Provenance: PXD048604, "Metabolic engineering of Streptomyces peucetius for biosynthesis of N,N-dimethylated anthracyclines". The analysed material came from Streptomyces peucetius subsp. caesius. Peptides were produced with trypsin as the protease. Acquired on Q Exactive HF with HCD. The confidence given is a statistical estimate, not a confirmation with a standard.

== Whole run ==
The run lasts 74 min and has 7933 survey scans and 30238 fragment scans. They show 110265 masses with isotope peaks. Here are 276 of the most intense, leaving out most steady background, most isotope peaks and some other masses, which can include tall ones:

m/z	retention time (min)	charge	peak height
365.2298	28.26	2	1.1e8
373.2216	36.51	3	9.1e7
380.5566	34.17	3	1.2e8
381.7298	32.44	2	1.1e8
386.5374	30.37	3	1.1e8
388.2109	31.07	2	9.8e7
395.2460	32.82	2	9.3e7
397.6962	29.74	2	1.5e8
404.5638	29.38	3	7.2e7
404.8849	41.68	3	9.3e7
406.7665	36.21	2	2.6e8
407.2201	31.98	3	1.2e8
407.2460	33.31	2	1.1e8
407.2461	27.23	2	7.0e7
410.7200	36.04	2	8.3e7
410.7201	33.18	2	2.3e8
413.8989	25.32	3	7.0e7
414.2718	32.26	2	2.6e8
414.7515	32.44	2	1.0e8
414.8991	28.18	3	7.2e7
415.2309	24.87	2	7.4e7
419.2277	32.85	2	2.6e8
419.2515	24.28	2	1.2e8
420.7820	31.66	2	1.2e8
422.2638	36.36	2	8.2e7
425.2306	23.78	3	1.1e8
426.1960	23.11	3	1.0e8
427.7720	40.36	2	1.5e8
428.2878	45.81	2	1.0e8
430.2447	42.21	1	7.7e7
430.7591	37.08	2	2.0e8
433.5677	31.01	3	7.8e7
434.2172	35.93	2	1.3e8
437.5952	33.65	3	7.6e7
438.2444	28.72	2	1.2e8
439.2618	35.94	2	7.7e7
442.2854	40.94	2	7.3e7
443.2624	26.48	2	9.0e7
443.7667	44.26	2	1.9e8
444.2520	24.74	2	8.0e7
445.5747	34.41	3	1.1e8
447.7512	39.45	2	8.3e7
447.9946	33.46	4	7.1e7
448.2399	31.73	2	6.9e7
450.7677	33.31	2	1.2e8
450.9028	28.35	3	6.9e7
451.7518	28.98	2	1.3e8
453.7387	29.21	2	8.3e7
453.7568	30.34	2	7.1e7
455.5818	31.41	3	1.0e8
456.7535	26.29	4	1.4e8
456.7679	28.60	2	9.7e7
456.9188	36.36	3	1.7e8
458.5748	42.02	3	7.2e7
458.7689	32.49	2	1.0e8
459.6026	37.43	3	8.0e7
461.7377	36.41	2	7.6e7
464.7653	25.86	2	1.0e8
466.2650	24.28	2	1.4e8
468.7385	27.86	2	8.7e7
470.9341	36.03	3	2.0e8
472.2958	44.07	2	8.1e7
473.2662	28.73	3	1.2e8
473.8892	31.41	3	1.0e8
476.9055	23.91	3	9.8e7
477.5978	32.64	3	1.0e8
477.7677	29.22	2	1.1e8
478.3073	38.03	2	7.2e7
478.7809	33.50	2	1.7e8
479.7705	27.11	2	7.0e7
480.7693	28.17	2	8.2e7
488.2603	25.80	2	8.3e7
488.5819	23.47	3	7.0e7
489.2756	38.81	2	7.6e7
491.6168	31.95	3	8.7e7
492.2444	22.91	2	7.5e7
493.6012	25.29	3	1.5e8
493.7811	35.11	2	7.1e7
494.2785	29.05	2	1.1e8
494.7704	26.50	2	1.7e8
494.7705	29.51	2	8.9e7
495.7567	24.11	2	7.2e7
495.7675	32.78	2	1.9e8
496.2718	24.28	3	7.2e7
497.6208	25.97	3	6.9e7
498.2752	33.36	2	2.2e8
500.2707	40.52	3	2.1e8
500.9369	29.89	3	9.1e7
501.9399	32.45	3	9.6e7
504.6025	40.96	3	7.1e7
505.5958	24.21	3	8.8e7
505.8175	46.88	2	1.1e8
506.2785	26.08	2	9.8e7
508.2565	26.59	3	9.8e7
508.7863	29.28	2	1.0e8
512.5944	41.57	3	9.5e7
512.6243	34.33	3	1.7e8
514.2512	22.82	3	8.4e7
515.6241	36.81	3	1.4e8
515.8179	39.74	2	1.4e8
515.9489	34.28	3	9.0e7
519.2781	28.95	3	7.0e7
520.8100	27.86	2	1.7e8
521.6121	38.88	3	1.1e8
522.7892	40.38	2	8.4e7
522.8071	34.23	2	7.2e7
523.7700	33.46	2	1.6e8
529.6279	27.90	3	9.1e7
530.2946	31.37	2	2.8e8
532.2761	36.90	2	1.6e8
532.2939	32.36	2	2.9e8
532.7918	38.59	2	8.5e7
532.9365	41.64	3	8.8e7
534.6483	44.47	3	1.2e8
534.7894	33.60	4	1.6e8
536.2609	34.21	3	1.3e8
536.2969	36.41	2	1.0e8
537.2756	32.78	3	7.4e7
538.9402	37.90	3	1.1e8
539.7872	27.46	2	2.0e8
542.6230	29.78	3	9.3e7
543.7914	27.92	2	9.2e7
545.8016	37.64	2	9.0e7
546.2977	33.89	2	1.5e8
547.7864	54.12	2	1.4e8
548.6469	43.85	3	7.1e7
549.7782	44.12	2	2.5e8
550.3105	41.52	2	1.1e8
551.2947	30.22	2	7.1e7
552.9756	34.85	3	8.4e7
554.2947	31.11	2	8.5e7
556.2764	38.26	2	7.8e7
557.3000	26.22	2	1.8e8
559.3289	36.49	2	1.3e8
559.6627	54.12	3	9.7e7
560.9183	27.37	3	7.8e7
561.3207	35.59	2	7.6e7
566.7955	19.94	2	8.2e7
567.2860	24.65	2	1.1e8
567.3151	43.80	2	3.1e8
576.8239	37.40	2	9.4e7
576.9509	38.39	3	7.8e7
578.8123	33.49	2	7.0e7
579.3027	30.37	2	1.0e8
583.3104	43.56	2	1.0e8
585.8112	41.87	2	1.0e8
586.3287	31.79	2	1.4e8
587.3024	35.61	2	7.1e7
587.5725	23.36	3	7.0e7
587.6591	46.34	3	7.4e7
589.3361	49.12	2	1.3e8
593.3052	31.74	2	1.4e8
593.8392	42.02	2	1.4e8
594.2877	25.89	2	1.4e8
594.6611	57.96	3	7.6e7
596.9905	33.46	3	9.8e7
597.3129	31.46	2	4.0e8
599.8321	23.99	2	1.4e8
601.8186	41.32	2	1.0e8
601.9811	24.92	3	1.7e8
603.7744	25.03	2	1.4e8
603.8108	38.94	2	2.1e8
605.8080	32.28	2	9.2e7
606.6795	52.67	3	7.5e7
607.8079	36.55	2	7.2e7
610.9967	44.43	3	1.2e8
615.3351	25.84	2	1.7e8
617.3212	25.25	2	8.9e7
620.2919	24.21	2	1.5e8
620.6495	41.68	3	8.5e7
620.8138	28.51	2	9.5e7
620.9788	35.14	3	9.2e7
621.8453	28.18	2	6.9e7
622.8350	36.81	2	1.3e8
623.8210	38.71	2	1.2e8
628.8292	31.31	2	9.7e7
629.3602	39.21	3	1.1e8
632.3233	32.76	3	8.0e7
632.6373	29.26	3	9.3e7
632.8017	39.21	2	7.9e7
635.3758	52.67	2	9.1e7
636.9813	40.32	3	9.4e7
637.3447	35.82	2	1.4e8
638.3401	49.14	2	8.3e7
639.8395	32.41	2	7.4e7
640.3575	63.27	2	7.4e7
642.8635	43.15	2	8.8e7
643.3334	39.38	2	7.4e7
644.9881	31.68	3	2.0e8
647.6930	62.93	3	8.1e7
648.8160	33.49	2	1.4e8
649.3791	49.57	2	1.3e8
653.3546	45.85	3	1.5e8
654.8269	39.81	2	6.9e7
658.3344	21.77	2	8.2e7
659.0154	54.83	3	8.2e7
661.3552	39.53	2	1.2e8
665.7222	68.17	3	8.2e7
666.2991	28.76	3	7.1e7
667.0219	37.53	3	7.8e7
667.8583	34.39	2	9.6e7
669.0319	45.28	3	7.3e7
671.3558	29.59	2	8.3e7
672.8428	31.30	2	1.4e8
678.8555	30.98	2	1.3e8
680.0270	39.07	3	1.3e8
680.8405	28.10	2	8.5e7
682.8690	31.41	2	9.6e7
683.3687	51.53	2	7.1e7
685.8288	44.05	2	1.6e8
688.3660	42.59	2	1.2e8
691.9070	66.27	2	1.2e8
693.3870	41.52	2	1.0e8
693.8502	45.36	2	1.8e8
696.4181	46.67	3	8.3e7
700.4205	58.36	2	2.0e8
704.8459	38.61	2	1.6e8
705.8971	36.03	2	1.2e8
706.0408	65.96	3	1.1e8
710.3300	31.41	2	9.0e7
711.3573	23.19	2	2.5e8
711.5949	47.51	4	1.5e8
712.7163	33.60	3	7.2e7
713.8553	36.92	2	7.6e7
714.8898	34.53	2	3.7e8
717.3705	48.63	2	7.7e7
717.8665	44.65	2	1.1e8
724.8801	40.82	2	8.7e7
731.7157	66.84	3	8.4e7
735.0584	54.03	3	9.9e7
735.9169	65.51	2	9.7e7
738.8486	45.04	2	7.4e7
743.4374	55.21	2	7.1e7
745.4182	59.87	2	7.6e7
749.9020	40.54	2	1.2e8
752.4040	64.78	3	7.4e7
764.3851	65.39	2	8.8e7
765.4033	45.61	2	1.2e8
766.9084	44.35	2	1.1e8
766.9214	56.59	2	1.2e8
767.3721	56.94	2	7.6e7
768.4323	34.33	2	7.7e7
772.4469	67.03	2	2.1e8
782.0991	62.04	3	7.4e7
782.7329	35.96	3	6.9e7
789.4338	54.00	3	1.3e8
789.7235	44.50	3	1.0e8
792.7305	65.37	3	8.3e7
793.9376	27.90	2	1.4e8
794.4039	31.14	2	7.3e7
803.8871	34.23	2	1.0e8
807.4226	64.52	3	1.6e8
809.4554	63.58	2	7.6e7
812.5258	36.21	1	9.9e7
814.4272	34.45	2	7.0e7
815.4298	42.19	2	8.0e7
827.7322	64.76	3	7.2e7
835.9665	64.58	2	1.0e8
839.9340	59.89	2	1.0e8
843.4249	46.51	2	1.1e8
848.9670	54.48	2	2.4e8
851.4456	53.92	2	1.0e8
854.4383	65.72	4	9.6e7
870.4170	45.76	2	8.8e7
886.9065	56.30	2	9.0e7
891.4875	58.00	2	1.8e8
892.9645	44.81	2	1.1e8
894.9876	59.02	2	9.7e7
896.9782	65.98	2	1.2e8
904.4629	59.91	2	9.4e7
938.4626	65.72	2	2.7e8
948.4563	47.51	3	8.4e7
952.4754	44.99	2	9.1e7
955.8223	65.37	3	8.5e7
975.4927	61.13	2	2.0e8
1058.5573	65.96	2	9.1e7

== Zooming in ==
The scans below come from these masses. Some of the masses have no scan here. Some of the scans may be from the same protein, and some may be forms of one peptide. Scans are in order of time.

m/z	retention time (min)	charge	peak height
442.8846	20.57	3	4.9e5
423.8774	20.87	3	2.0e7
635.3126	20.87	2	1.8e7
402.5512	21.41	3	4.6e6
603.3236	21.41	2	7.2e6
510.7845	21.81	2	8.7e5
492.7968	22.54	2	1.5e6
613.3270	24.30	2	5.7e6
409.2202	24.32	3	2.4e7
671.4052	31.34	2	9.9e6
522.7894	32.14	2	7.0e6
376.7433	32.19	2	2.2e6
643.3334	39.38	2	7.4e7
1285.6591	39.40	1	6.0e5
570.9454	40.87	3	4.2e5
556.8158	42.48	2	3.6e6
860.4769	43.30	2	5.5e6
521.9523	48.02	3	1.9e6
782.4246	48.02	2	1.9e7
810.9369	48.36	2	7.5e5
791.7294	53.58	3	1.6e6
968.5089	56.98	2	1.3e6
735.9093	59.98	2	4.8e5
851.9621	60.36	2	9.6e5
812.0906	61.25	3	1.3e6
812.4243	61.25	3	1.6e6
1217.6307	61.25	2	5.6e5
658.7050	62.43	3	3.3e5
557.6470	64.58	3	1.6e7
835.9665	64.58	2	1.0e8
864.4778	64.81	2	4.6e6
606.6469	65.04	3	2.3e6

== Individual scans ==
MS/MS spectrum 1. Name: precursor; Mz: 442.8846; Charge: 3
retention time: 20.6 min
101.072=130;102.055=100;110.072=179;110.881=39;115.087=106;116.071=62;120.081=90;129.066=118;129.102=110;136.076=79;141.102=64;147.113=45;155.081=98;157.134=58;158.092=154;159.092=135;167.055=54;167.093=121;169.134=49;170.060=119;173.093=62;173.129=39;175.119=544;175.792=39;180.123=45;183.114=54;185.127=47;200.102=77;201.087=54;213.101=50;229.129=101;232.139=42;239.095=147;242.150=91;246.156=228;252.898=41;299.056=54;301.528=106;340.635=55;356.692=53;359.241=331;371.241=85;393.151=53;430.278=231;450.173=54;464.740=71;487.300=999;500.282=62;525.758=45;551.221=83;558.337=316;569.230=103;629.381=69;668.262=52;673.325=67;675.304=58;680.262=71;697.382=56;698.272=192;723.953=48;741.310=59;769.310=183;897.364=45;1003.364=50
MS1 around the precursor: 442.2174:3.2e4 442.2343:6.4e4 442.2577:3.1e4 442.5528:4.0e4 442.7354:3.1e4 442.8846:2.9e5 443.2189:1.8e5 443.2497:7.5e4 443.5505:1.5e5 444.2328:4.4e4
Top candidate: (cam)-TDHGTEAAGALAR, tentative; alternatively TDH(cam)GTEAAGALAR, doubtful
The doubt is over which residue is modified.
Source protein: Helix-turn-helix domain-containing protein (OGH68_12710, A0ABY6I5Z3), if the peptide is right
Ions assigned (best match): y1 at 175.119, y2 at 246.156, y3 at 359.241, y3^2 at 180.123, y4 at 430.278, y5 at 487.300, y6 at 558.337, y7 at 629.381, b5 at 569.230, b6 at 698.272, b7 at 769.310, b9 at 897.364, y1-17 at 158.092, y2-17 at 229.129, b3-18 at 393.151, b4-18 at 450.173, b5-18 at 551.221, b6-18 at 680.262, b6-18^2 at 340.635, internal AG-28 at 101.072, internal AG at 129.066, internal AL-28 at 157.134, internal EA-28 at 173.093, internal AL at 185.127, internal AAG at 200.102, internal EA at 201.087, internal GAL at 242.150, immonium E at 102.055, immonium H at 110.072

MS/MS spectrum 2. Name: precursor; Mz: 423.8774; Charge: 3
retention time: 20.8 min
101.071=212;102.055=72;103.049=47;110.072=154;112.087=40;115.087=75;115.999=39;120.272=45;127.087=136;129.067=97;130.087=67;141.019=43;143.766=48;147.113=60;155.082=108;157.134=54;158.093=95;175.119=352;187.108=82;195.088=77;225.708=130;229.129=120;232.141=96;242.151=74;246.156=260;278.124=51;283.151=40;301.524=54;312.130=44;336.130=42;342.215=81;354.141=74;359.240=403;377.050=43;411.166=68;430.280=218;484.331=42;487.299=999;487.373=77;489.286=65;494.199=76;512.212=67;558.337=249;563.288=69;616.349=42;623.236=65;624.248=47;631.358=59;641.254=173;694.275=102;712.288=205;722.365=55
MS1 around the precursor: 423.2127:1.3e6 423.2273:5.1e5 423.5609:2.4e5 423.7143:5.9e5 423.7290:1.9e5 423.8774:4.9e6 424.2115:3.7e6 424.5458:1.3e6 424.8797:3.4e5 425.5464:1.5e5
Top candidate: TDHGTEAAGALAR, confident
Source protein: Helix-turn-helix domain-containing protein (OGH68_12710, A0ABY6I5Z3)
Ions assigned: y1 at 175.119, y2 at 246.156, y3 at 359.240, y4 at 430.280, y5 at 487.299, y6 at 558.337, b3 at 354.141, b4 at 411.166, b5 at 512.212, b6 at 641.254, b7 at 712.288, y1-17 at 158.093, y2-17 at 229.129, y3-17 at 342.215, b3-18 at 336.130, b5-18 at 494.199, b7-18 at 694.275, internal AG-28 at 101.071, internal AG at 129.067, internal HG at 195.088, internal GAL at 242.151, immonium E at 102.055, immonium H at 110.072, immonium R-17 at 112.087

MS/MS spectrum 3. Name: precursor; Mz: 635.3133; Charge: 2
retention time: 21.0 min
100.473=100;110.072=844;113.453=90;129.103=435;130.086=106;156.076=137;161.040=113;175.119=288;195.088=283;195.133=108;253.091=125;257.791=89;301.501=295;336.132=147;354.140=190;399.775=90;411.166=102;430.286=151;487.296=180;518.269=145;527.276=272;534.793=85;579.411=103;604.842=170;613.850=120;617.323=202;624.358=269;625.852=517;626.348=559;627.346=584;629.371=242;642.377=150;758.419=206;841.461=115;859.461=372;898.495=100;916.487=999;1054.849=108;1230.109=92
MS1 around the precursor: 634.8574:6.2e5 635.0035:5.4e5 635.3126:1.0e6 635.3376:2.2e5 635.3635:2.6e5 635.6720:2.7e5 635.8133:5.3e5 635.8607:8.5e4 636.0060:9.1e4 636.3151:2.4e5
The same neutral mass as scan 2, in a different charge state and at about the same time. The peaks in common include scan 2's b3, b4, y1 and y5.
Top candidate: TDHGTEAAGALAR, confident
Source protein: Helix-turn-helix domain-containing protein (OGH68_12710, A0ABY6I5Z3)
Ions assigned: y1 at 175.119, y5 at 487.296, y7 at 629.371, y8 at 758.419, y9 at 859.461, y10 at 916.487, y11^2 at 527.276, b3 at 354.140, b4 at 411.166, y9-18 at 841.461, y11-18^2 at 518.269, b3-18 at 336.132, internal HG at 195.088, internal DH at 253.091, immonium H at 110.072

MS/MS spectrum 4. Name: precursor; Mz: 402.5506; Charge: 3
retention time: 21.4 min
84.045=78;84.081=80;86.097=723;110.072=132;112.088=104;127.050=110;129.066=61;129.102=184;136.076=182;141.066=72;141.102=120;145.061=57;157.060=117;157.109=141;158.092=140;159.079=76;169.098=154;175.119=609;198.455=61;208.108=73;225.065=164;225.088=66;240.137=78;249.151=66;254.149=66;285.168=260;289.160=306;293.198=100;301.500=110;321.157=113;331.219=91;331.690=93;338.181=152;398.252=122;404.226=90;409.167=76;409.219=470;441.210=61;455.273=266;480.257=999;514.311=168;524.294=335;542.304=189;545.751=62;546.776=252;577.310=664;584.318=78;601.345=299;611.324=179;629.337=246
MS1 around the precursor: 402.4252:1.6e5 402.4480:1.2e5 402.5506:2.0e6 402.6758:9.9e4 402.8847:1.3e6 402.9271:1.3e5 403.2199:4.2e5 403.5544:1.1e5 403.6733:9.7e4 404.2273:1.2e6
Top candidate: RQLGSSPAAYR, confident
Source protein: Helix-turn-helix domain-containing protein (OGH68_12710, A0ABY6I5Z3)
Ions assigned: y1 at 175.119, y2 at 338.181, y3 at 409.219, y4 at 480.257, y5 at 577.310, y5^2 at 289.160, b2 at 285.168, b3 at 398.252, b4 at 455.273, b5 at 542.304, b6 at 629.337, y1-18 at 157.109, y1-17 at 158.092, y2-17 at 321.157, b5-18 at 524.294, b6-18 at 611.324, a5 at 514.311, a6 at 601.345, internal GS-18 at 127.050, internal PA-28 at 141.102, internal GS at 145.061, internal PA at 169.098, immonium Q-17 at 84.045, immonium L/I at 86.097, immonium R-17 at 112.088, immonium Y at 136.076

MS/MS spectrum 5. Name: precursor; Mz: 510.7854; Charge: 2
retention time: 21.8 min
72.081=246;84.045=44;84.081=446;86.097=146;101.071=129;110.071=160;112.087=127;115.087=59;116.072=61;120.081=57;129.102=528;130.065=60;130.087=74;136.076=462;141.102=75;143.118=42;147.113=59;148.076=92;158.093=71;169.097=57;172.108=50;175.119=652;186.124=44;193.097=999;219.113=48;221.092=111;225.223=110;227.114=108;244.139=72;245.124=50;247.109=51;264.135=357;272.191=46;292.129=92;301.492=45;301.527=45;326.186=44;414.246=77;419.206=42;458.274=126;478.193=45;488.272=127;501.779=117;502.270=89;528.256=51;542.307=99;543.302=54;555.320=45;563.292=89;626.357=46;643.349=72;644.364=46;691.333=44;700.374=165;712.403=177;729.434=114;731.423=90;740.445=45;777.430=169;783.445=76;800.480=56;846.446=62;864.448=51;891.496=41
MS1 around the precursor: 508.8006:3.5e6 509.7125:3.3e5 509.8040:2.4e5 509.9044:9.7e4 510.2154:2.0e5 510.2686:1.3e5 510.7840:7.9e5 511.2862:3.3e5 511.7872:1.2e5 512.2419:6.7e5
Top candidate: SRGYVPVSR, doubtful
Source protein: GNAT family N-acetyltransferase (OGH68_06490, A0ABY6I310), if the peptide is right
Ions assigned: y1 at 175.119, y4 at 458.274, y7 at 777.430, b2 at 244.139, b5 at 563.292, b8 at 846.446, y1-17 at 158.093, y2-17 at 245.124, b2-17 at 227.114, prec-18^2 at 501.779, prec-17^2 at 502.270, immonium V at 72.081, immonium R-17 at 112.087, immonium Y at 136.076

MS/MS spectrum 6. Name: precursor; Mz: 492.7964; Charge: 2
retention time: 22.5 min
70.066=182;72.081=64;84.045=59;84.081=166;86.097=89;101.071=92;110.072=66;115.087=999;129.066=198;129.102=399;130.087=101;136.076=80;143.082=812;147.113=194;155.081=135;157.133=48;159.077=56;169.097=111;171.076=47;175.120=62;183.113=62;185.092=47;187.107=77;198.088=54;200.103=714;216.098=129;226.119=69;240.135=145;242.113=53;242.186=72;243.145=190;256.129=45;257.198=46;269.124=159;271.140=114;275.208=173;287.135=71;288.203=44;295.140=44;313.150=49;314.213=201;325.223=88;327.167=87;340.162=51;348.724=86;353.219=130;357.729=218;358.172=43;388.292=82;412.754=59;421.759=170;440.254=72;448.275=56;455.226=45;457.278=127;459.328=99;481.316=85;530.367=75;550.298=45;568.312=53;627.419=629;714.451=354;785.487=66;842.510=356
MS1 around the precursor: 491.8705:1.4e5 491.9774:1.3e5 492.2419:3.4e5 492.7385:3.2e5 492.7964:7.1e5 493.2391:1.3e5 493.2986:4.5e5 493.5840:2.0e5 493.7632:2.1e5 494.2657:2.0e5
Top candidate: AAPKEVGGKK, leaning
Ions assigned: y1 at 147.113, y2 at 275.208, y8 at 842.510, y8^2 at 421.759, y9^2 at 457.278, b2 at 143.082, b3 at 240.135, y1-18 at 129.102, y1-17 at 130.087, y2-18 at 257.198, y8-18^2 at 412.754, y9-18^2 at 448.275, a2 at 115.087, internal GGK at 243.145, internal PKEVGG at 568.312, immonium P at 70.066, immonium V at 72.081, immonium E-18 at 84.045, immonium K-17 at 84.081

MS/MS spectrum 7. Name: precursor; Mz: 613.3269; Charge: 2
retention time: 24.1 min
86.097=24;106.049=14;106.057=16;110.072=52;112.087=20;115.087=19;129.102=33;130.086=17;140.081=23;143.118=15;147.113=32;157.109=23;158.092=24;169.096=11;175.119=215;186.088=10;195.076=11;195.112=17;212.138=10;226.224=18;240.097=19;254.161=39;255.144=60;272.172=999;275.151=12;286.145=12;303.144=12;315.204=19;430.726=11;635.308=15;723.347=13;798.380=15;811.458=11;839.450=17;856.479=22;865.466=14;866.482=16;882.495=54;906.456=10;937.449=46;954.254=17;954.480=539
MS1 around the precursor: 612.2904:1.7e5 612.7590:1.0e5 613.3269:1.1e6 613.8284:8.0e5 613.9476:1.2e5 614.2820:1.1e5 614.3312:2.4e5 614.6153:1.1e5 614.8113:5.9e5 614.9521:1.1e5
Top candidate: RYPSVHVDPR, fairly confident
Source protein: Helix-turn-helix domain-containing protein (OGH68_12710, A0ABY6I5Z3)
Ions assigned: y1 at 175.119, y2 at 272.172, b7 at 839.450, b8 at 954.480, y1-18 at 157.109, y1-17 at 158.092, y2-18 at 254.161, y2-17 at 255.144, b2-17 at 303.144, b6-17 at 723.347, b8-17 at 937.449, a7 at 811.458, immonium H at 110.072, immonium R-17 at 112.087

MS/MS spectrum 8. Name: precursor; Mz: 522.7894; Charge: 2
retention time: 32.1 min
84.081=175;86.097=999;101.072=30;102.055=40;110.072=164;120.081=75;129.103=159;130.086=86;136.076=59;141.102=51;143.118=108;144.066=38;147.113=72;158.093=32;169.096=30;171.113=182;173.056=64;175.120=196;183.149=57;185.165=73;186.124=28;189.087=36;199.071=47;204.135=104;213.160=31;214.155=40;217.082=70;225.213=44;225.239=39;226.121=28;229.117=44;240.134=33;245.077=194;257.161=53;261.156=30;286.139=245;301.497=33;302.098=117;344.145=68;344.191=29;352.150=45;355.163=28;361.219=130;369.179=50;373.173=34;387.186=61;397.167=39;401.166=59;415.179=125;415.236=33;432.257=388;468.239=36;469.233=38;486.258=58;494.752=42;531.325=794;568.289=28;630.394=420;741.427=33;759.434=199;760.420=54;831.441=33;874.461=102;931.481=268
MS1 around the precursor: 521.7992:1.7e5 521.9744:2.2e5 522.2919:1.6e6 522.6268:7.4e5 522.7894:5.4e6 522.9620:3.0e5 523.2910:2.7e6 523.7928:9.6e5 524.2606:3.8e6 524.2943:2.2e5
Top candidate: LGDEVVASVR, confident
Source protein: GNAT family N-acetyltransferase (OGH68_06490, A0ABY6I310)
Ions assigned: y1 at 175.120, y3 at 361.219, y4 at 432.257, y5 at 531.325, y6 at 630.394, y7 at 759.434, y8 at 874.461, y9 at 931.481, b2 at 171.113, b3 at 286.139, b4 at 415.179, y1-17 at 158.093, y2-17 at 257.161, y3-17 at 344.191, y7-18 at 741.427, b4-18 at 397.167, a2 at 143.118, a4 at 387.186, internal GD at 173.056, internal DE-28 at 217.082, internal EV at 229.117, internal DE at 245.077, internal GDE at 302.098, internal DEV at 344.145, internal GDEV at 401.166, immonium L/I at 86.097, immonium E at 102.055

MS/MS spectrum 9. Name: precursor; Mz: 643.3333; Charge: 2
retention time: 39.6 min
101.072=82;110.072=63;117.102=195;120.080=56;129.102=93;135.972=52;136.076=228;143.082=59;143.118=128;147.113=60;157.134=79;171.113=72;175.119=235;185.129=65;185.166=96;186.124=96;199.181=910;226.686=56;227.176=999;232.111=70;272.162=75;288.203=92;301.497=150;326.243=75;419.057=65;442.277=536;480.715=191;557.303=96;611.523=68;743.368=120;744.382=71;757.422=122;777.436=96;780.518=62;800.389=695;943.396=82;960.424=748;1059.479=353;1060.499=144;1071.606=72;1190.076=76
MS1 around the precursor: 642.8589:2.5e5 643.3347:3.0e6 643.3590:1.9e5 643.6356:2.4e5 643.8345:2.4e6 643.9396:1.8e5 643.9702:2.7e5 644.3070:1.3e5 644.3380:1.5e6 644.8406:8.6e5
Top candidate: LLVC(cam)GGEDGPLR, confident
Source protein: Helix-turn-helix domain-containing protein (OGH68_12710, A0ABY6I5Z3)
Ions assigned: y1 at 175.119, y2 at 288.203, y4 at 442.277, y5 at 557.303, y7 at 743.368, y8 at 800.389, y9 at 960.424, y9^2 at 480.715, y10 at 1059.479, b2 at 227.176, b3 at 326.243, y9-17 at 943.396, a2 at 199.181

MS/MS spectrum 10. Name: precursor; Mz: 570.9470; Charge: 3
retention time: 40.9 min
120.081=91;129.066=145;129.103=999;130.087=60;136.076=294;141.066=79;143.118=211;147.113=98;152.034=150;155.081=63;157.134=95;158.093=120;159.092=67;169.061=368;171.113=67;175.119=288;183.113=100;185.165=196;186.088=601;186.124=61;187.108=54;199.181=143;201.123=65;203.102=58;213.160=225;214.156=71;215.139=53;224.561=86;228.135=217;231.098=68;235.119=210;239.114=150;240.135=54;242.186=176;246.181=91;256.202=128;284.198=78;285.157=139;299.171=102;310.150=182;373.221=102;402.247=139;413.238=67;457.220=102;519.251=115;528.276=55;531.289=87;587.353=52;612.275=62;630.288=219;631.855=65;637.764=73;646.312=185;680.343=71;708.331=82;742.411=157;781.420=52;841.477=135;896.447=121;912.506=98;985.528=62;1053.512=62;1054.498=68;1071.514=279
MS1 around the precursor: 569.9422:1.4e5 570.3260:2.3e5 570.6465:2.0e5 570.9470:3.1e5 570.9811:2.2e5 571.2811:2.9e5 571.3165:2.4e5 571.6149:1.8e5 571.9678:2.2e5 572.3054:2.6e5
Top candidate: (cam)-LLETSDYSVDEVAGR, leaning
Source protein: Helix-turn-helix domain-containing protein (OGH68_12710, A0ABY6I5Z3), if the peptide is right
Ions assigned: y1 at 175.119, y4 at 402.247, y5 at 531.289, y6 at 646.312, b1 at 171.113, b2 at 284.198, b3 at 413.238, y1-17 at 158.093, a1 at 143.118, a2 at 256.202, immonium Y at 136.076

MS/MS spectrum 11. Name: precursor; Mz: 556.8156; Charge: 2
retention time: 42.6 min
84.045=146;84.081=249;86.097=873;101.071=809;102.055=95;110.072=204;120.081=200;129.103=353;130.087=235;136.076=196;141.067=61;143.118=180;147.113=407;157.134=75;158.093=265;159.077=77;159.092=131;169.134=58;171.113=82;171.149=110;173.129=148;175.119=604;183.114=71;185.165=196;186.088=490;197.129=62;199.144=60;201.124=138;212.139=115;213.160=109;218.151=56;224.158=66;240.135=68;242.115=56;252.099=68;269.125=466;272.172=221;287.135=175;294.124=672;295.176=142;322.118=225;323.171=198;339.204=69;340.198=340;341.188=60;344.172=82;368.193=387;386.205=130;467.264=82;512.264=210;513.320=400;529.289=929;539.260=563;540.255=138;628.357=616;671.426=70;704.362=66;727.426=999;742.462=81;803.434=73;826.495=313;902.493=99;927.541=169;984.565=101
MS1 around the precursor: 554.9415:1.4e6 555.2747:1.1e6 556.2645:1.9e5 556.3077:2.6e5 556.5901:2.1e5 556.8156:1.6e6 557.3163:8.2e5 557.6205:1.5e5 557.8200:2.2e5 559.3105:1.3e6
Top candidate: (cam)-AGTVVVPAWR, fairly confident
Source protein: Helix-turn-helix domain-containing protein (OGH68_12710, A0ABY6I5Z3)
Ions assigned: y1 at 175.119, y4 at 529.289, y5 at 628.357, y6 at 727.426, y7 at 826.495, y8 at 927.541, y9 at 984.565, b2 at 186.088, b3 at 287.135, b4 at 386.205, y2-17 at 344.172, y4-17 at 512.264, b3-18 at 269.125, b4-18 at 368.193, b5-18 at 467.264, a1 at 101.071, a2 at 158.093, internal GT-18 at 141.067, internal GT at 159.077, internal VP-28 at 169.134, internal VV-28 at 171.149, internal TV-28 at 173.129, internal TV-18 at 183.114, internal VP at 197.129, internal VV at 199.144, internal TV at 201.124, immonium W at 159.092

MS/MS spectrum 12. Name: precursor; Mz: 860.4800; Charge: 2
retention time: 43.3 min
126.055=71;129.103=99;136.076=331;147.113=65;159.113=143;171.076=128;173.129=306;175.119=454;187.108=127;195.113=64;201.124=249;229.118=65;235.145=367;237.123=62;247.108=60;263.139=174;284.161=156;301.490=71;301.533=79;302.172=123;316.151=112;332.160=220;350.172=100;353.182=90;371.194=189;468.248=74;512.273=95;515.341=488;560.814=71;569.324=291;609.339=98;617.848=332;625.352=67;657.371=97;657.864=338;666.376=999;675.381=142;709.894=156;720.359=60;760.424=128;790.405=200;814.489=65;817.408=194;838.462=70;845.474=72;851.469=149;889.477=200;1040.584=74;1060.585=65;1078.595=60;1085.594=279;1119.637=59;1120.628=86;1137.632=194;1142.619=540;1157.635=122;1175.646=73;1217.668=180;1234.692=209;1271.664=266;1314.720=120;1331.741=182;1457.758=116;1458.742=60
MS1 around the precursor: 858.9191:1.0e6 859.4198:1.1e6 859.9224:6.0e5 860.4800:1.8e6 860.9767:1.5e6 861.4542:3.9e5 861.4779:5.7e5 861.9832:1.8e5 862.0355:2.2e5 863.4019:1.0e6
Top candidate: SITSPPPPEALDALRR, fairly confident
Source protein: Helix-turn-helix domain-containing protein (OGH68_12710, A0ABY6I5Z3)
Ions assigned: y1 at 175.119, y4 at 515.341, y7 at 814.489, y9 at 1040.584, y10 at 1137.632, y10^2 at 569.324, y11 at 1234.692, y11^2 at 617.848, y12 at 1331.741, y12^2 at 666.376, y13^2 at 709.894, y14^2 at 760.424, b2 at 201.124, b3 at 302.172, y10-18 at 1119.637, y10-17^2 at 560.814, y11-17 at 1217.668, y11-17^2 at 609.339, y12-17 at 1314.720, y12-18^2 at 657.371, y12-17^2 at 657.864, b3-18 at 284.161, b4-18 at 371.194, b5-18 at 468.248, a2 at 173.129, prec-18^2 at 851.469, internal PP at 195.113, internal LD at 229.118
Further peaks fit a co-eluting peptide: YVSVEGPVVDTVQATR (2+), giving b2 at 263.139, b3 at 350.172, y6 at 675.381, y7 at 790.405, y8 at 889.477, y10 at 1085.594, y11 at 1142.619, y12 at 1271.664, y14 at 1457.758

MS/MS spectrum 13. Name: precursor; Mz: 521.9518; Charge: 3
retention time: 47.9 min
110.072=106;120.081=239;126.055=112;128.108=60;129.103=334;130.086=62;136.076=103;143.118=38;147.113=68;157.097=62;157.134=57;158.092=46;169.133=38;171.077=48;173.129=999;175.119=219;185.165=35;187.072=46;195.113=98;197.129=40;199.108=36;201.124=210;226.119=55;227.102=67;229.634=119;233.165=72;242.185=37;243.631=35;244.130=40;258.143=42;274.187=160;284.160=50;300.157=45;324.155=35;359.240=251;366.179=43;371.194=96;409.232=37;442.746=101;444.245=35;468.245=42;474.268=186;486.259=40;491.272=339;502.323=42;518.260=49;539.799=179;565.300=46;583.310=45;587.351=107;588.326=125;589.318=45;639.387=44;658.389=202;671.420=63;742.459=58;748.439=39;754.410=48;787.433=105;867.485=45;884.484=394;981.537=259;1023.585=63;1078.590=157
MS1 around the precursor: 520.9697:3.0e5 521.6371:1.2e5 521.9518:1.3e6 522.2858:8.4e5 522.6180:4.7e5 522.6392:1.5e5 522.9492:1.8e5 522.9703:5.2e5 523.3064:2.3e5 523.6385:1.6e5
Relative to scan 12, this peptide measures about 156.11 Da lighter. Shared peaks include that scan's b2 and y1. Shifted by that mass, divided by the ion's charge: that scan's y7 to 658.389 (y6 here), y9 to 884.484 (y8 here), y10 to 981.537 (y9 here), y10^2 to 491.272 (y9^2 here), y11 to 1078.590 (y10 here).
Top candidate: SITSPPPPEALDALR, confident
Source protein: Helix-turn-helix domain-containing protein (OGH68_12710, A0ABY6I5Z3)
Ions assigned: y1 at 175.119, y3 at 359.240, y4 at 474.268, y5 at 587.351, y6 at 658.389, y7 at 787.433, y8 at 884.484, y8^2 at 442.746, y9 at 981.537, y9^2 at 491.272, y10 at 1078.590, y10^2 at 539.799, y11^2 at 588.326, b2 at 201.124, b5 at 486.259, b6 at 583.310, y1-17 at 158.092, b3-18 at 284.160, b4-18 at 371.194, b5-18 at 468.245, b6-18 at 565.300, a2 at 173.129, internal DA at 187.072, internal PP at 195.113, internal PE-28 at 199.108, internal PE at 227.102, internal ALD at 300.157, internal PPE at 324.155, internal PPPPE at 518.260
Further peaks fit a co-eluting peptide: VSDKLGVIDHLLEK (3+), giving y1 at 147.113, y4 at 502.323, y5 at 639.387, y6 at 754.410, y9 at 1023.585

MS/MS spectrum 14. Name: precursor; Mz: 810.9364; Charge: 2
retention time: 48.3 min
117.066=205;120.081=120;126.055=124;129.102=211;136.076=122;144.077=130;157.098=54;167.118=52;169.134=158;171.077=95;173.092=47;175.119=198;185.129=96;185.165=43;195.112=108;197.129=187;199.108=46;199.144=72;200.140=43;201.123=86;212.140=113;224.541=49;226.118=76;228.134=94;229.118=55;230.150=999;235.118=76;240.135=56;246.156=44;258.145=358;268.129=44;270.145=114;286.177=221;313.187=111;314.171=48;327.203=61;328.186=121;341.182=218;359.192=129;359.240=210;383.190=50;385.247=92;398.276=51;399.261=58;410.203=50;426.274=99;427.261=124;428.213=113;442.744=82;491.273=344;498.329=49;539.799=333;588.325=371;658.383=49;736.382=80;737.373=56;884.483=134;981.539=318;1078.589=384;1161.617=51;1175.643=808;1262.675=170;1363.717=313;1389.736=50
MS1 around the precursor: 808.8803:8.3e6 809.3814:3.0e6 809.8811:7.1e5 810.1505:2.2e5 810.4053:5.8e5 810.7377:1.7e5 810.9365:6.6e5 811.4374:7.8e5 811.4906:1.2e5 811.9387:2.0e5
Compared with scan 13, the neutral mass is about 57.02 Da heavier. Recurring here: scan 13's y6, y8, y8^2, y9, y9^2, y10, y10^2 and y11^2. Moved by the same mass: that scan's b2 to 258.145.
Top candidate: (cam)-SITSPPPPEALDALR, tentative
Source protein: Helix-turn-helix domain-containing protein (OGH68_12710, A0ABY6I5Z3), if the peptide is right
Ions assigned: y1 at 175.119, y3 at 359.240, y6 at 658.383, y8 at 884.483, y8^2 at 442.744, y9 at 981.539, y9^2 at 491.273, y10 at 1078.589, y10^2 at 539.799, y11 at 1175.643, y11^2 at 588.325, y12 at 1262.675, y13 at 1363.717, b2 at 258.145, b3 at 359.192, b2-18 at 240.135, b3-18 at 341.182, b4-18 at 428.213, a1 at 117.066, a2 at 230.150, internal PP-28 at 167.118, internal AL at 185.129, internal PP at 195.112, internal LD-28 at 201.123, internal LD at 229.118, internal EAL at 314.171, internal TSPP at 383.190

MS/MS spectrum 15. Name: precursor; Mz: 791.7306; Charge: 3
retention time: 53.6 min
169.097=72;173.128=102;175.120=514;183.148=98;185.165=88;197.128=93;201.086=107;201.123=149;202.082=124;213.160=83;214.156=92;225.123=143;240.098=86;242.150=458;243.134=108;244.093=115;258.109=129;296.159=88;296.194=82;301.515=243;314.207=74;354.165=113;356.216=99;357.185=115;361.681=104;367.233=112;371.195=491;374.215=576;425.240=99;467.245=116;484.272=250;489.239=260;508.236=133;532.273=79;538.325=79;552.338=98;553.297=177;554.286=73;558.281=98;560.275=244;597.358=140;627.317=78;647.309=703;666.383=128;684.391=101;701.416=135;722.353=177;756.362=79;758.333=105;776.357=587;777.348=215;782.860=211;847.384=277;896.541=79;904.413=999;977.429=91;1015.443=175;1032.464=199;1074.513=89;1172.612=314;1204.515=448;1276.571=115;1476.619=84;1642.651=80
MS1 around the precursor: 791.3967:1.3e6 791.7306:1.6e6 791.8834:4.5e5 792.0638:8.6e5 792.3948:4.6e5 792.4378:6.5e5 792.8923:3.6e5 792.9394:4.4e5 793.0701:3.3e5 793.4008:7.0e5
Top candidate: LQELLSLVNSAGDQGAESADAQR isolated at M+1, confident
Ions assigned: y1 at 175.120, y3 at 374.215, y4 at 489.239, y5 at 560.275, y6 at 647.309, y7 at 776.357, y8 at 847.384, y9 at 904.413, y10 at 1032.464, y12 at 1204.515, y15 at 1476.619, b2 at 242.150, b3 at 371.195, b4 at 484.272, b5 at 597.358, b6 at 684.391, b8 at 896.541, y3-17 at 357.185, y7-18 at 758.333, y10-17 at 1015.443, b2-17 at 225.123, b3-17 at 354.165, b4-17 at 467.245, b6-18 at 666.383, a2 at 214.156, internal LS-28 at 173.128, internal LV-28 at 185.165, internal AE at 201.086, internal LS at 201.123, internal NS at 202.082, internal LV at 213.160, internal QE-18 at 240.098, internal EL at 243.134, internal DQ at 244.093, internal QE at 258.109, internal LLS-18 at 296.194, internal LLS at 314.207, internal ELL at 356.216

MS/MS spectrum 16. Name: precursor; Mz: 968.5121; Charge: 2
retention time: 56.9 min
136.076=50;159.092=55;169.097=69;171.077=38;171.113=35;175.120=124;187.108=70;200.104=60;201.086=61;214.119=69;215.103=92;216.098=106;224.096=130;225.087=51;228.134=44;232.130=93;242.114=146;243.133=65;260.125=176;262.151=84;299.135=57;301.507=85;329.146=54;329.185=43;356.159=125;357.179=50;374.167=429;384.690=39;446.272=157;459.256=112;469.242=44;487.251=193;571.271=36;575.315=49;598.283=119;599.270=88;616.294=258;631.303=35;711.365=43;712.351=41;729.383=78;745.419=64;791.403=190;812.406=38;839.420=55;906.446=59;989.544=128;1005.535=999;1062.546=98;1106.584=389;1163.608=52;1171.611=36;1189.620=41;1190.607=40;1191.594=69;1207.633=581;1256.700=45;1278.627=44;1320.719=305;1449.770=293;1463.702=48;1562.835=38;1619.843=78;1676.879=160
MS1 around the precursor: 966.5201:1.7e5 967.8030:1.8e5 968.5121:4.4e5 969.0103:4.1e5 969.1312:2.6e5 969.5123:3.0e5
Top candidate: unknown

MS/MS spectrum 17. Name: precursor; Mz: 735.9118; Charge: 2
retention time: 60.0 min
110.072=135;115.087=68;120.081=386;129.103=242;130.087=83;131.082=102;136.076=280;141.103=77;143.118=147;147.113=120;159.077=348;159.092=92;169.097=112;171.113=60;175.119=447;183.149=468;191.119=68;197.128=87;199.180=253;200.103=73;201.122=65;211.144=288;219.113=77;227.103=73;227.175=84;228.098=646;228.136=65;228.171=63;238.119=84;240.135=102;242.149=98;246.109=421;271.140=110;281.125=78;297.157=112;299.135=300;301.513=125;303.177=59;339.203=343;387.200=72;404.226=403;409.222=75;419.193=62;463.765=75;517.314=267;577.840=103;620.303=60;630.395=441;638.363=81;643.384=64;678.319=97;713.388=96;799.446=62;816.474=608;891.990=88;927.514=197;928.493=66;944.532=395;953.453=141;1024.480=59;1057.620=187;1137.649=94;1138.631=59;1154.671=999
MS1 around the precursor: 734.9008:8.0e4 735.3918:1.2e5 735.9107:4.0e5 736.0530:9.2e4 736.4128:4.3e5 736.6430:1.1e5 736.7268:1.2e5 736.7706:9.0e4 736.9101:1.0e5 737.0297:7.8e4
Top candidate: TGSAPLQWLITQR, confident
Source protein: Helix-turn-helix domain-containing protein (OGH68_12710, A0ABY6I5Z3)
Ions assigned: y1 at 175.119, y2 at 303.177, y3 at 404.226, y4 at 517.314, y5 at 630.395, y6 at 816.474, y7 at 944.532, y8 at 1057.620, y9 at 1154.671, y9^2 at 577.840, b2 at 159.077, b3 at 246.109, y3-17 at 387.200, y6-17 at 799.446, y7-17 at 927.514, y7-18^2 at 463.765, y9-17 at 1137.649, b3-18 at 228.098, b4-18 at 299.135, a2 at 131.082, internal AP-28 at 141.103, internal AP at 169.097, internal PL-28 at 183.149, internal LI-28 at 199.180, internal PL at 211.144, internal LI at 227.175, internal LQ at 242.149, internal PLQ at 339.203, internal PLQWL at 638.363, immonium W at 159.092

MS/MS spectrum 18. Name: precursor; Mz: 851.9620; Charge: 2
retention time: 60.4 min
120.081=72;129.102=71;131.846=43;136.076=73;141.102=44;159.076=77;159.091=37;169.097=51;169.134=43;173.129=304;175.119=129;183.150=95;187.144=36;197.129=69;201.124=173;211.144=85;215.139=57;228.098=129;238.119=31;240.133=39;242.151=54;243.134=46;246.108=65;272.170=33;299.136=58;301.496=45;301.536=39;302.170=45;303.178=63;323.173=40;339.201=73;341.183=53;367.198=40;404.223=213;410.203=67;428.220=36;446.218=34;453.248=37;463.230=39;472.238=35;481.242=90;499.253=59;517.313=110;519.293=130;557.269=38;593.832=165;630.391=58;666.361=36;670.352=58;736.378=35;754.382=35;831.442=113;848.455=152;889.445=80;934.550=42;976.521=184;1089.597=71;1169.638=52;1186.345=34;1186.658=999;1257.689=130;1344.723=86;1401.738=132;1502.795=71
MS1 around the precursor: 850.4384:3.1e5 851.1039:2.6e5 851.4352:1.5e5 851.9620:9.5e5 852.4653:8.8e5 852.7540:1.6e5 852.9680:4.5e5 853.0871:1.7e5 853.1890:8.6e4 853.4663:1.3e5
Compared with scan 17, the neutral mass is about 232.10 Da heavier. The peaks in common include scan 17's y1, y2, y3, y4 and y5.
Top candidate: SLTGSAPLQW(diox)LITQR, fairly confident
Source protein: Helix-turn-helix domain-containing protein (OGH68_12710, A0ABY6I5Z3)
Ions assigned: y1 at 175.119, y2 at 303.178, y3 at 404.223, y4 at 517.313, y5 at 630.391, y6 at 848.455, y7 at 976.521, y8 at 1089.597, y9 at 1186.658, y9^2 at 593.832, y10 at 1257.689, y11 at 1344.723, y12 at 1401.738, y13 at 1502.795, b2 at 201.124, b3 at 302.170, b5 at 446.218, y6-17 at 831.442, y9-17 at 1169.638, b4-18 at 341.183, b5-18 at 428.220, b6-18 at 499.253, a2 at 173.129, internal AP-28 at 141.102, internal TG at 159.076, internal AP at 169.097, internal PL-28 at 183.150, internal LT-28 at 187.144, internal LT-18 at 197.129, internal PL at 211.144, internal LT at 215.139, internal TGS-18 at 228.098, internal LQ at 242.151, internal TGS at 246.108, internal PLQ at 339.201, internal PLQW(diox) at 557.269, internal PLQW(diox)L at 670.352, immonium W at 159.091

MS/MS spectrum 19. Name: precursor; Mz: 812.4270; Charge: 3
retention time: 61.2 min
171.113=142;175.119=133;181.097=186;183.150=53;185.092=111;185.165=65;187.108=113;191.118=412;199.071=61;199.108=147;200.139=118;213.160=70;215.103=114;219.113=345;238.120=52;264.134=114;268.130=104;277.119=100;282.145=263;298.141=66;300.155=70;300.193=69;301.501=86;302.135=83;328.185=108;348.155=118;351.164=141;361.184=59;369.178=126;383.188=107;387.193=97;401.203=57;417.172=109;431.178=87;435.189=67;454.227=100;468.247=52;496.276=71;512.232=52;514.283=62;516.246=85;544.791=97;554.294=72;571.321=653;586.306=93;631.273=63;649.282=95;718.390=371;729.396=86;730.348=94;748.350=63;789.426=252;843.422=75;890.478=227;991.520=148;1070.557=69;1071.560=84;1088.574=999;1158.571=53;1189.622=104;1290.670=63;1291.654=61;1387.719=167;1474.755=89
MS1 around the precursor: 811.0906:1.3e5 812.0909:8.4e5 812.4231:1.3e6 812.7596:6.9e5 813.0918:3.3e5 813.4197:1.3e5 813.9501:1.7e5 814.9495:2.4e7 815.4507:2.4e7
Top candidate: AFESVDVIVSPTTPTTAFPIGER isolated at M+1, confident
Ions assigned: y1 at 175.119, y3 at 361.184, y3^2 at 181.097, y5 at 571.321, y6 at 718.390, y7 at 789.426, y8 at 890.478, y9 at 991.520, y10 at 1088.574, y10^2 at 544.791, y11 at 1189.622, y12 at 1290.670, y13 at 1387.719, y14 at 1474.755, b2 at 219.113, b3 at 348.155, b4 at 435.189, b6 at 649.282, b7 at 748.350, y5-17 at 554.294, y10-18 at 1070.557, y11-18^2 at 586.306, b5-18 at 516.246, b6-18 at 631.273, b7-18 at 730.348, b8-18 at 843.422, a2 at 191.118, internal IG at 171.113, internal SP at 185.092, internal VI-28 at 185.165, internal SV at 187.108, internal PT at 199.108, internal VI at 213.160, internal VD at 215.103, internal FE at 277.119, internal PTT-18 at 282.145, internal PTT at 300.155, internal IVS at 300.193, internal SVD at 302.135, internal DVI at 328.185, internal SVDV at 401.203, internal ESVD at 431.178, y10-18 M+1 at 1071.560

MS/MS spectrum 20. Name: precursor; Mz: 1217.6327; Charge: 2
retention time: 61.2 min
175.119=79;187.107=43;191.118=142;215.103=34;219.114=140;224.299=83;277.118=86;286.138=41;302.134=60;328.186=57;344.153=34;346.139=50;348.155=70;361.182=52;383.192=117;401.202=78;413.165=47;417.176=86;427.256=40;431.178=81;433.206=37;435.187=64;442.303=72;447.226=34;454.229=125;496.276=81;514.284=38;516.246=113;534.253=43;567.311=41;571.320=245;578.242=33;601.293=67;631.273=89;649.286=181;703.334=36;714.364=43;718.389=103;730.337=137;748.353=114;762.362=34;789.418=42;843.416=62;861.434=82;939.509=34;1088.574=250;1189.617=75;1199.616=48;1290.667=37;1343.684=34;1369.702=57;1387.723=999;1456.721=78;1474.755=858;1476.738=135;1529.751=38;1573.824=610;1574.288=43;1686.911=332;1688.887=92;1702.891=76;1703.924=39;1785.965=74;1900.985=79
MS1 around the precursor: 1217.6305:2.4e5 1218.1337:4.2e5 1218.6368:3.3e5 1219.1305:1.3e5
Top candidate: AFESVDVIVSPTTPTTAFPIGER, confident
Ions assigned: y1 at 175.119, y3 at 361.182, y5 at 571.320, y6 at 718.389, y7 at 789.418, y10 at 1088.574, y11 at 1189.617, y12 at 1290.667, y13 at 1387.723, y14 at 1474.755, y15 at 1573.824, y16 at 1686.911, y17 at 1785.965, y18 at 1900.985, b2 at 219.114, b3 at 348.155, b4 at 435.187, b5 at 534.253, b6 at 649.286, b7 at 748.353, b8 at 861.434, y3-17 at 344.153, y13-18 at 1369.702, b4-18 at 417.176, b5-18 at 516.246, b6-18 at 631.273, b7-18 at 730.337, b8-18 at 843.416, a2 at 191.118, internal SV at 187.107, internal VD at 215.103, internal FE at 277.118, internal SPT at 286.138, internal SVD at 302.134, internal DVI at 328.186, internal SVDV at 401.202, internal VDVI at 427.256, internal ESVD at 431.178

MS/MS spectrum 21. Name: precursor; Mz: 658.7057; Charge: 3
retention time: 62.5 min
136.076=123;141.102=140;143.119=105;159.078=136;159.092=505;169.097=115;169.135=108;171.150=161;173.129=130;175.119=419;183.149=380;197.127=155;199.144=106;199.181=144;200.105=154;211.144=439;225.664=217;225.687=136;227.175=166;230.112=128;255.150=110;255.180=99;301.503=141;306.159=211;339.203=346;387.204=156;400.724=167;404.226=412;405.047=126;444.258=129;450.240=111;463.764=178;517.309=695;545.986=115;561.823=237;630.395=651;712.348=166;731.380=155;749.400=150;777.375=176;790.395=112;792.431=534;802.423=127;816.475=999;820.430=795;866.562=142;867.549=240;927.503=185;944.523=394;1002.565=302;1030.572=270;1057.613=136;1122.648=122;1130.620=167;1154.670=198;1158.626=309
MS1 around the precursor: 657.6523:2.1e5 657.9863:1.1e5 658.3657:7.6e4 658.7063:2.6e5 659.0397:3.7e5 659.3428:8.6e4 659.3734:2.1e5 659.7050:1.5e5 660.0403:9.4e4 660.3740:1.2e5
Compared with scan 17, the neutral mass is about 503.29 Da heavier. Shared peaks include scan 17's y1, y3, y4, y5, y6, y7, y8 and y9. Moved by the same mass: that scan's b3 to 749.400 (b7 here).
Top candidate: FRSLTGSAPLQWLITQR, confident
Source protein: Helix-turn-helix domain-containing protein (OGH68_12710, A0ABY6I5Z3)
Ions assigned: y1 at 175.119, y3 at 404.226, y4 at 517.309, y5 at 630.395, y6 at 816.475, y7 at 944.523, y8 at 1057.613, y9 at 1154.670, b7 at 749.400, b8 at 820.430, b10 at 1030.572, b11 at 1158.626, y3-17 at 387.204, y7-17 at 927.503, y7-18^2 at 463.764, b7-18 at 731.380, b8-18 at 802.423, b9-18^2 at 450.240, a8 at 792.431, internal AP-28 at 141.102, internal TG at 159.078, internal AP at 169.097, internal PL-28 at 183.149, internal LI-28 at 199.181, internal PL at 211.144, internal LI at 227.175, internal TQ at 230.112, internal PLQ at 339.203, immonium W at 159.092

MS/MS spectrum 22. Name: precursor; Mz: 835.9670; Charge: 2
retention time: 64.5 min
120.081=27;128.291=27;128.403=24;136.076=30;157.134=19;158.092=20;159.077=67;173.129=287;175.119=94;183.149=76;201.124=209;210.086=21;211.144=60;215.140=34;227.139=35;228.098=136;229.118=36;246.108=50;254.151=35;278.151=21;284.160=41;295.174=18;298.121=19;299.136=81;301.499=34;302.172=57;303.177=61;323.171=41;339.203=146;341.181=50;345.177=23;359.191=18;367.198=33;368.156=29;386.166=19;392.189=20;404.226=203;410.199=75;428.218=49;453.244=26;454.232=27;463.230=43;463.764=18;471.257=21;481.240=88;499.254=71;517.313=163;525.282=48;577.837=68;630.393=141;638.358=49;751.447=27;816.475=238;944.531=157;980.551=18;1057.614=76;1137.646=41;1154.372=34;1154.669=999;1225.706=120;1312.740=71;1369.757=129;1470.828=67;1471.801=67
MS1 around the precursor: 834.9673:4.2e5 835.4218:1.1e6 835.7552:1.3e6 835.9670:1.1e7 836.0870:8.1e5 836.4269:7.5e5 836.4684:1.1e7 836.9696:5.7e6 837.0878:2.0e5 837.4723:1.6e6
Compared with scan 18, this peptide measures about 31.99 Da lighter. Recurring here: that scan's b2, b3, y1, y2, y3, y4 and y5. Moved by the same mass, divided by the ion's charge: that scan's y6 to 816.475, y7 to 944.531, y8 to 1057.614, y9 to 1154.669, y9^2 to 577.837.
Top candidate: SLTGSAPLQWLITQR, confident
Source protein: Helix-turn-helix domain-containing protein (OGH68_12710, A0ABY6I5Z3)
Ions assigned: y1 at 175.119, y2 at 303.177, y3 at 404.226, y4 at 517.313, y5 at 630.393, y6 at 816.475, y7 at 944.531, y8 at 1057.614, y9 at 1154.669, y9^2 at 577.837, y10 at 1225.706, y11 at 1312.740, y12 at 1369.757, b2 at 201.124, b3 at 302.172, b4 at 359.191, y1-17 at 158.092, y7-18^2 at 463.764, y9-17 at 1137.646, b3-18 at 284.160, b4-18 at 341.181, b5-18 at 428.218, b6-18 at 499.254, a2 at 173.129, internal TG at 159.077, internal PL-28 at 183.149, internal PL at 211.144, internal LT at 215.140, internal TGS-18 at 228.098, internal TGS at 246.108, internal PLQ at 339.203, internal PLQW at 525.282, internal PLQWLI at 751.447

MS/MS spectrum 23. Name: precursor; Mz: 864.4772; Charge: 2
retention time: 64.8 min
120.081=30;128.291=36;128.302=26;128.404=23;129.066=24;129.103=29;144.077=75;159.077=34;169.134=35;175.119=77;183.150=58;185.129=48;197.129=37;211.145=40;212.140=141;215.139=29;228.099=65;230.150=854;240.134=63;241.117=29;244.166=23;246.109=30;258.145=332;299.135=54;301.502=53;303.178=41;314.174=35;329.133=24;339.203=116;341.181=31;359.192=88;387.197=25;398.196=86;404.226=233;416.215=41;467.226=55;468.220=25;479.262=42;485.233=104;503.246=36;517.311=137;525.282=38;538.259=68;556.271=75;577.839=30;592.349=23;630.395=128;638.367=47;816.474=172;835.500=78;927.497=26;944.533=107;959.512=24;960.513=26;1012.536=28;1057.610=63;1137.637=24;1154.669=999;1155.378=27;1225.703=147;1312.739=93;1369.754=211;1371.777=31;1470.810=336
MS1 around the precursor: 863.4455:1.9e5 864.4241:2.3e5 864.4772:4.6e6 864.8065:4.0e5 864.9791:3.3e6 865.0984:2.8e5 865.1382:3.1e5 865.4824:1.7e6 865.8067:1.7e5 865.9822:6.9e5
Against scan 22, the neutral mass is about 57.02 Da heavier. Shared peaks include that scan's y6, y7, y8, y9, y9^2, y10, y11 and y12. Moved by the same mass: scan 22's b2 to 258.145, b3 to 359.192, b4 to 416.215.
Top candidate: (cam)-SLTGSAPLQWLITQR, leaning
Source protein: Helix-turn-helix domain-containing protein (OGH68_12710, A0ABY6I5Z3), if the peptide is right
Ions assigned: y1 at 175.119, y2 at 303.178, y3 at 404.226, y4 at 517.311, y5 at 630.395, y6 at 816.474, y7 at 944.533, y8 at 1057.610, y9 at 1154.669, y9^2 at 577.839, y10 at 1225.703, y11 at 1312.739, y12 at 1369.754, y13 at 1470.810, b2 at 258.145, b3 at 359.192, b4 at 416.215, b5 at 503.246, y3-17 at 387.197, y9-17 at 1137.637, b2-18 at 240.134, b3-18 at 341.181, b5-18 at 485.233, b6-18 at 556.271, a2 at 230.150, internal TG at 159.077, internal PL-28 at 183.150, internal LT-18 at 197.129, internal PL at 211.145, internal LT at 215.139, internal TGS-18 at 228.099, internal TGS at 246.109, internal PLQ at 339.203, internal PLQW at 525.282, internal PLQWL at 638.367

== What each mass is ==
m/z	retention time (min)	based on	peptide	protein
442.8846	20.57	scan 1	(cam)-TDHGTEAAGALAR (uncertain)	Helix-turn-helix domain-containing protein (A0ABY6I5Z3), if the peptide is right
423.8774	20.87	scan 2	TDHGTEAAGALAR	Helix-turn-helix domain-containing protein (A0ABY6I5Z3)
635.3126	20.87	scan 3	TDHGTEAAGALAR	Helix-turn-helix domain-containing protein (A0ABY6I5Z3)
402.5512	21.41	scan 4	RQLGSSPAAYR	Helix-turn-helix domain-containing protein (A0ABY6I5Z3)
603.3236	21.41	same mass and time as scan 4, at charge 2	RQLGSSPAAYR	Helix-turn-helix domain-containing protein (A0ABY6I5Z3)
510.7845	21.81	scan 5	SRGYVPVSR (only a guess)	GNAT family N-acetyltransferase (A0ABY6I310), if the peptide is right
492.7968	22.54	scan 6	AAPKEVGGKK (uncertain)	-
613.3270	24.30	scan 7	RYPSVHVDPR	Helix-turn-helix domain-containing protein (A0ABY6I5Z3)
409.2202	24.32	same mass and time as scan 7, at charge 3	RYPSVHVDPR	Helix-turn-helix domain-containing protein (A0ABY6I5Z3)
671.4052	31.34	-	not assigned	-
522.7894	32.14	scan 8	LGDEVVASVR	GNAT family N-acetyltransferase (A0ABY6I310)
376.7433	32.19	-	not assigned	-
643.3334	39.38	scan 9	LLVC(cam)GGEDGPLR	Helix-turn-helix domain-containing protein (A0ABY6I5Z3)
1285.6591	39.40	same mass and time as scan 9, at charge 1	LLVC(cam)GGEDGPLR	Helix-turn-helix domain-containing protein (A0ABY6I5Z3)
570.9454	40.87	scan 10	(cam)-LLETSDYSVDEVAGR (uncertain)	Helix-turn-helix domain-containing protein (A0ABY6I5Z3), if the peptide is right
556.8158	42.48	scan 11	(cam)-AGTVVVPAWR	Helix-turn-helix domain-containing protein (A0ABY6I5Z3)
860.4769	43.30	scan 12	SITSPPPPEALDALRR	Helix-turn-helix domain-containing protein (A0ABY6I5Z3)
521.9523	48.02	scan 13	SITSPPPPEALDALR	Helix-turn-helix domain-containing protein (A0ABY6I5Z3)
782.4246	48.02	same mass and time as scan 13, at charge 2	SITSPPPPEALDALR	Helix-turn-helix domain-containing protein (A0ABY6I5Z3)
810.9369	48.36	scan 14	(cam)-SITSPPPPEALDALR (uncertain)	Helix-turn-helix domain-containing protein (A0ABY6I5Z3), if the peptide is right
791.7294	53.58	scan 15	LQELLSLVNSAGDQGAESADAQR isolated at M+1	-
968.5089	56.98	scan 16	not assigned	-
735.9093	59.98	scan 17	TGSAPLQWLITQR	Helix-turn-helix domain-containing protein (A0ABY6I5Z3)
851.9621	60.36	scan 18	SLTGSAPLQW(diox)LITQR	Helix-turn-helix domain-containing protein (A0ABY6I5Z3)
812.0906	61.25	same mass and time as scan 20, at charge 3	AFESVDVIVSPTTPTTAFPIGER	-
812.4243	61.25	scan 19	AFESVDVIVSPTTPTTAFPIGER isolated at M+1	-
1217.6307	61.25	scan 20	AFESVDVIVSPTTPTTAFPIGER	-
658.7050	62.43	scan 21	FRSLTGSAPLQWLITQR	Helix-turn-helix domain-containing protein (A0ABY6I5Z3)
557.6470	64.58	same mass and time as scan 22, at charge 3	SLTGSAPLQWLITQR	Helix-turn-helix domain-containing protein (A0ABY6I5Z3)
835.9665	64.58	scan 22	SLTGSAPLQWLITQR	Helix-turn-helix domain-containing protein (A0ABY6I5Z3)
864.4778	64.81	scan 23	(cam)-SLTGSAPLQWLITQR (uncertain)	Helix-turn-helix domain-containing protein (A0ABY6I5Z3), if the peptide is right
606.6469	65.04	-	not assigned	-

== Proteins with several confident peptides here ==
- Scans 2, 3, 4, 7, 9, 11, 12, 13, 17, 18, 21 and 22: 10 peptides of Helix-turn-helix domain-containing protein (OGH68_12710, A0ABY6I5Z3). These scans cover residues 57-68, 87-112, 154-163, 191-203, 267-283 and 319-329 of its 400 residues. Scans 1, 10, 14 and 23 may belong here too.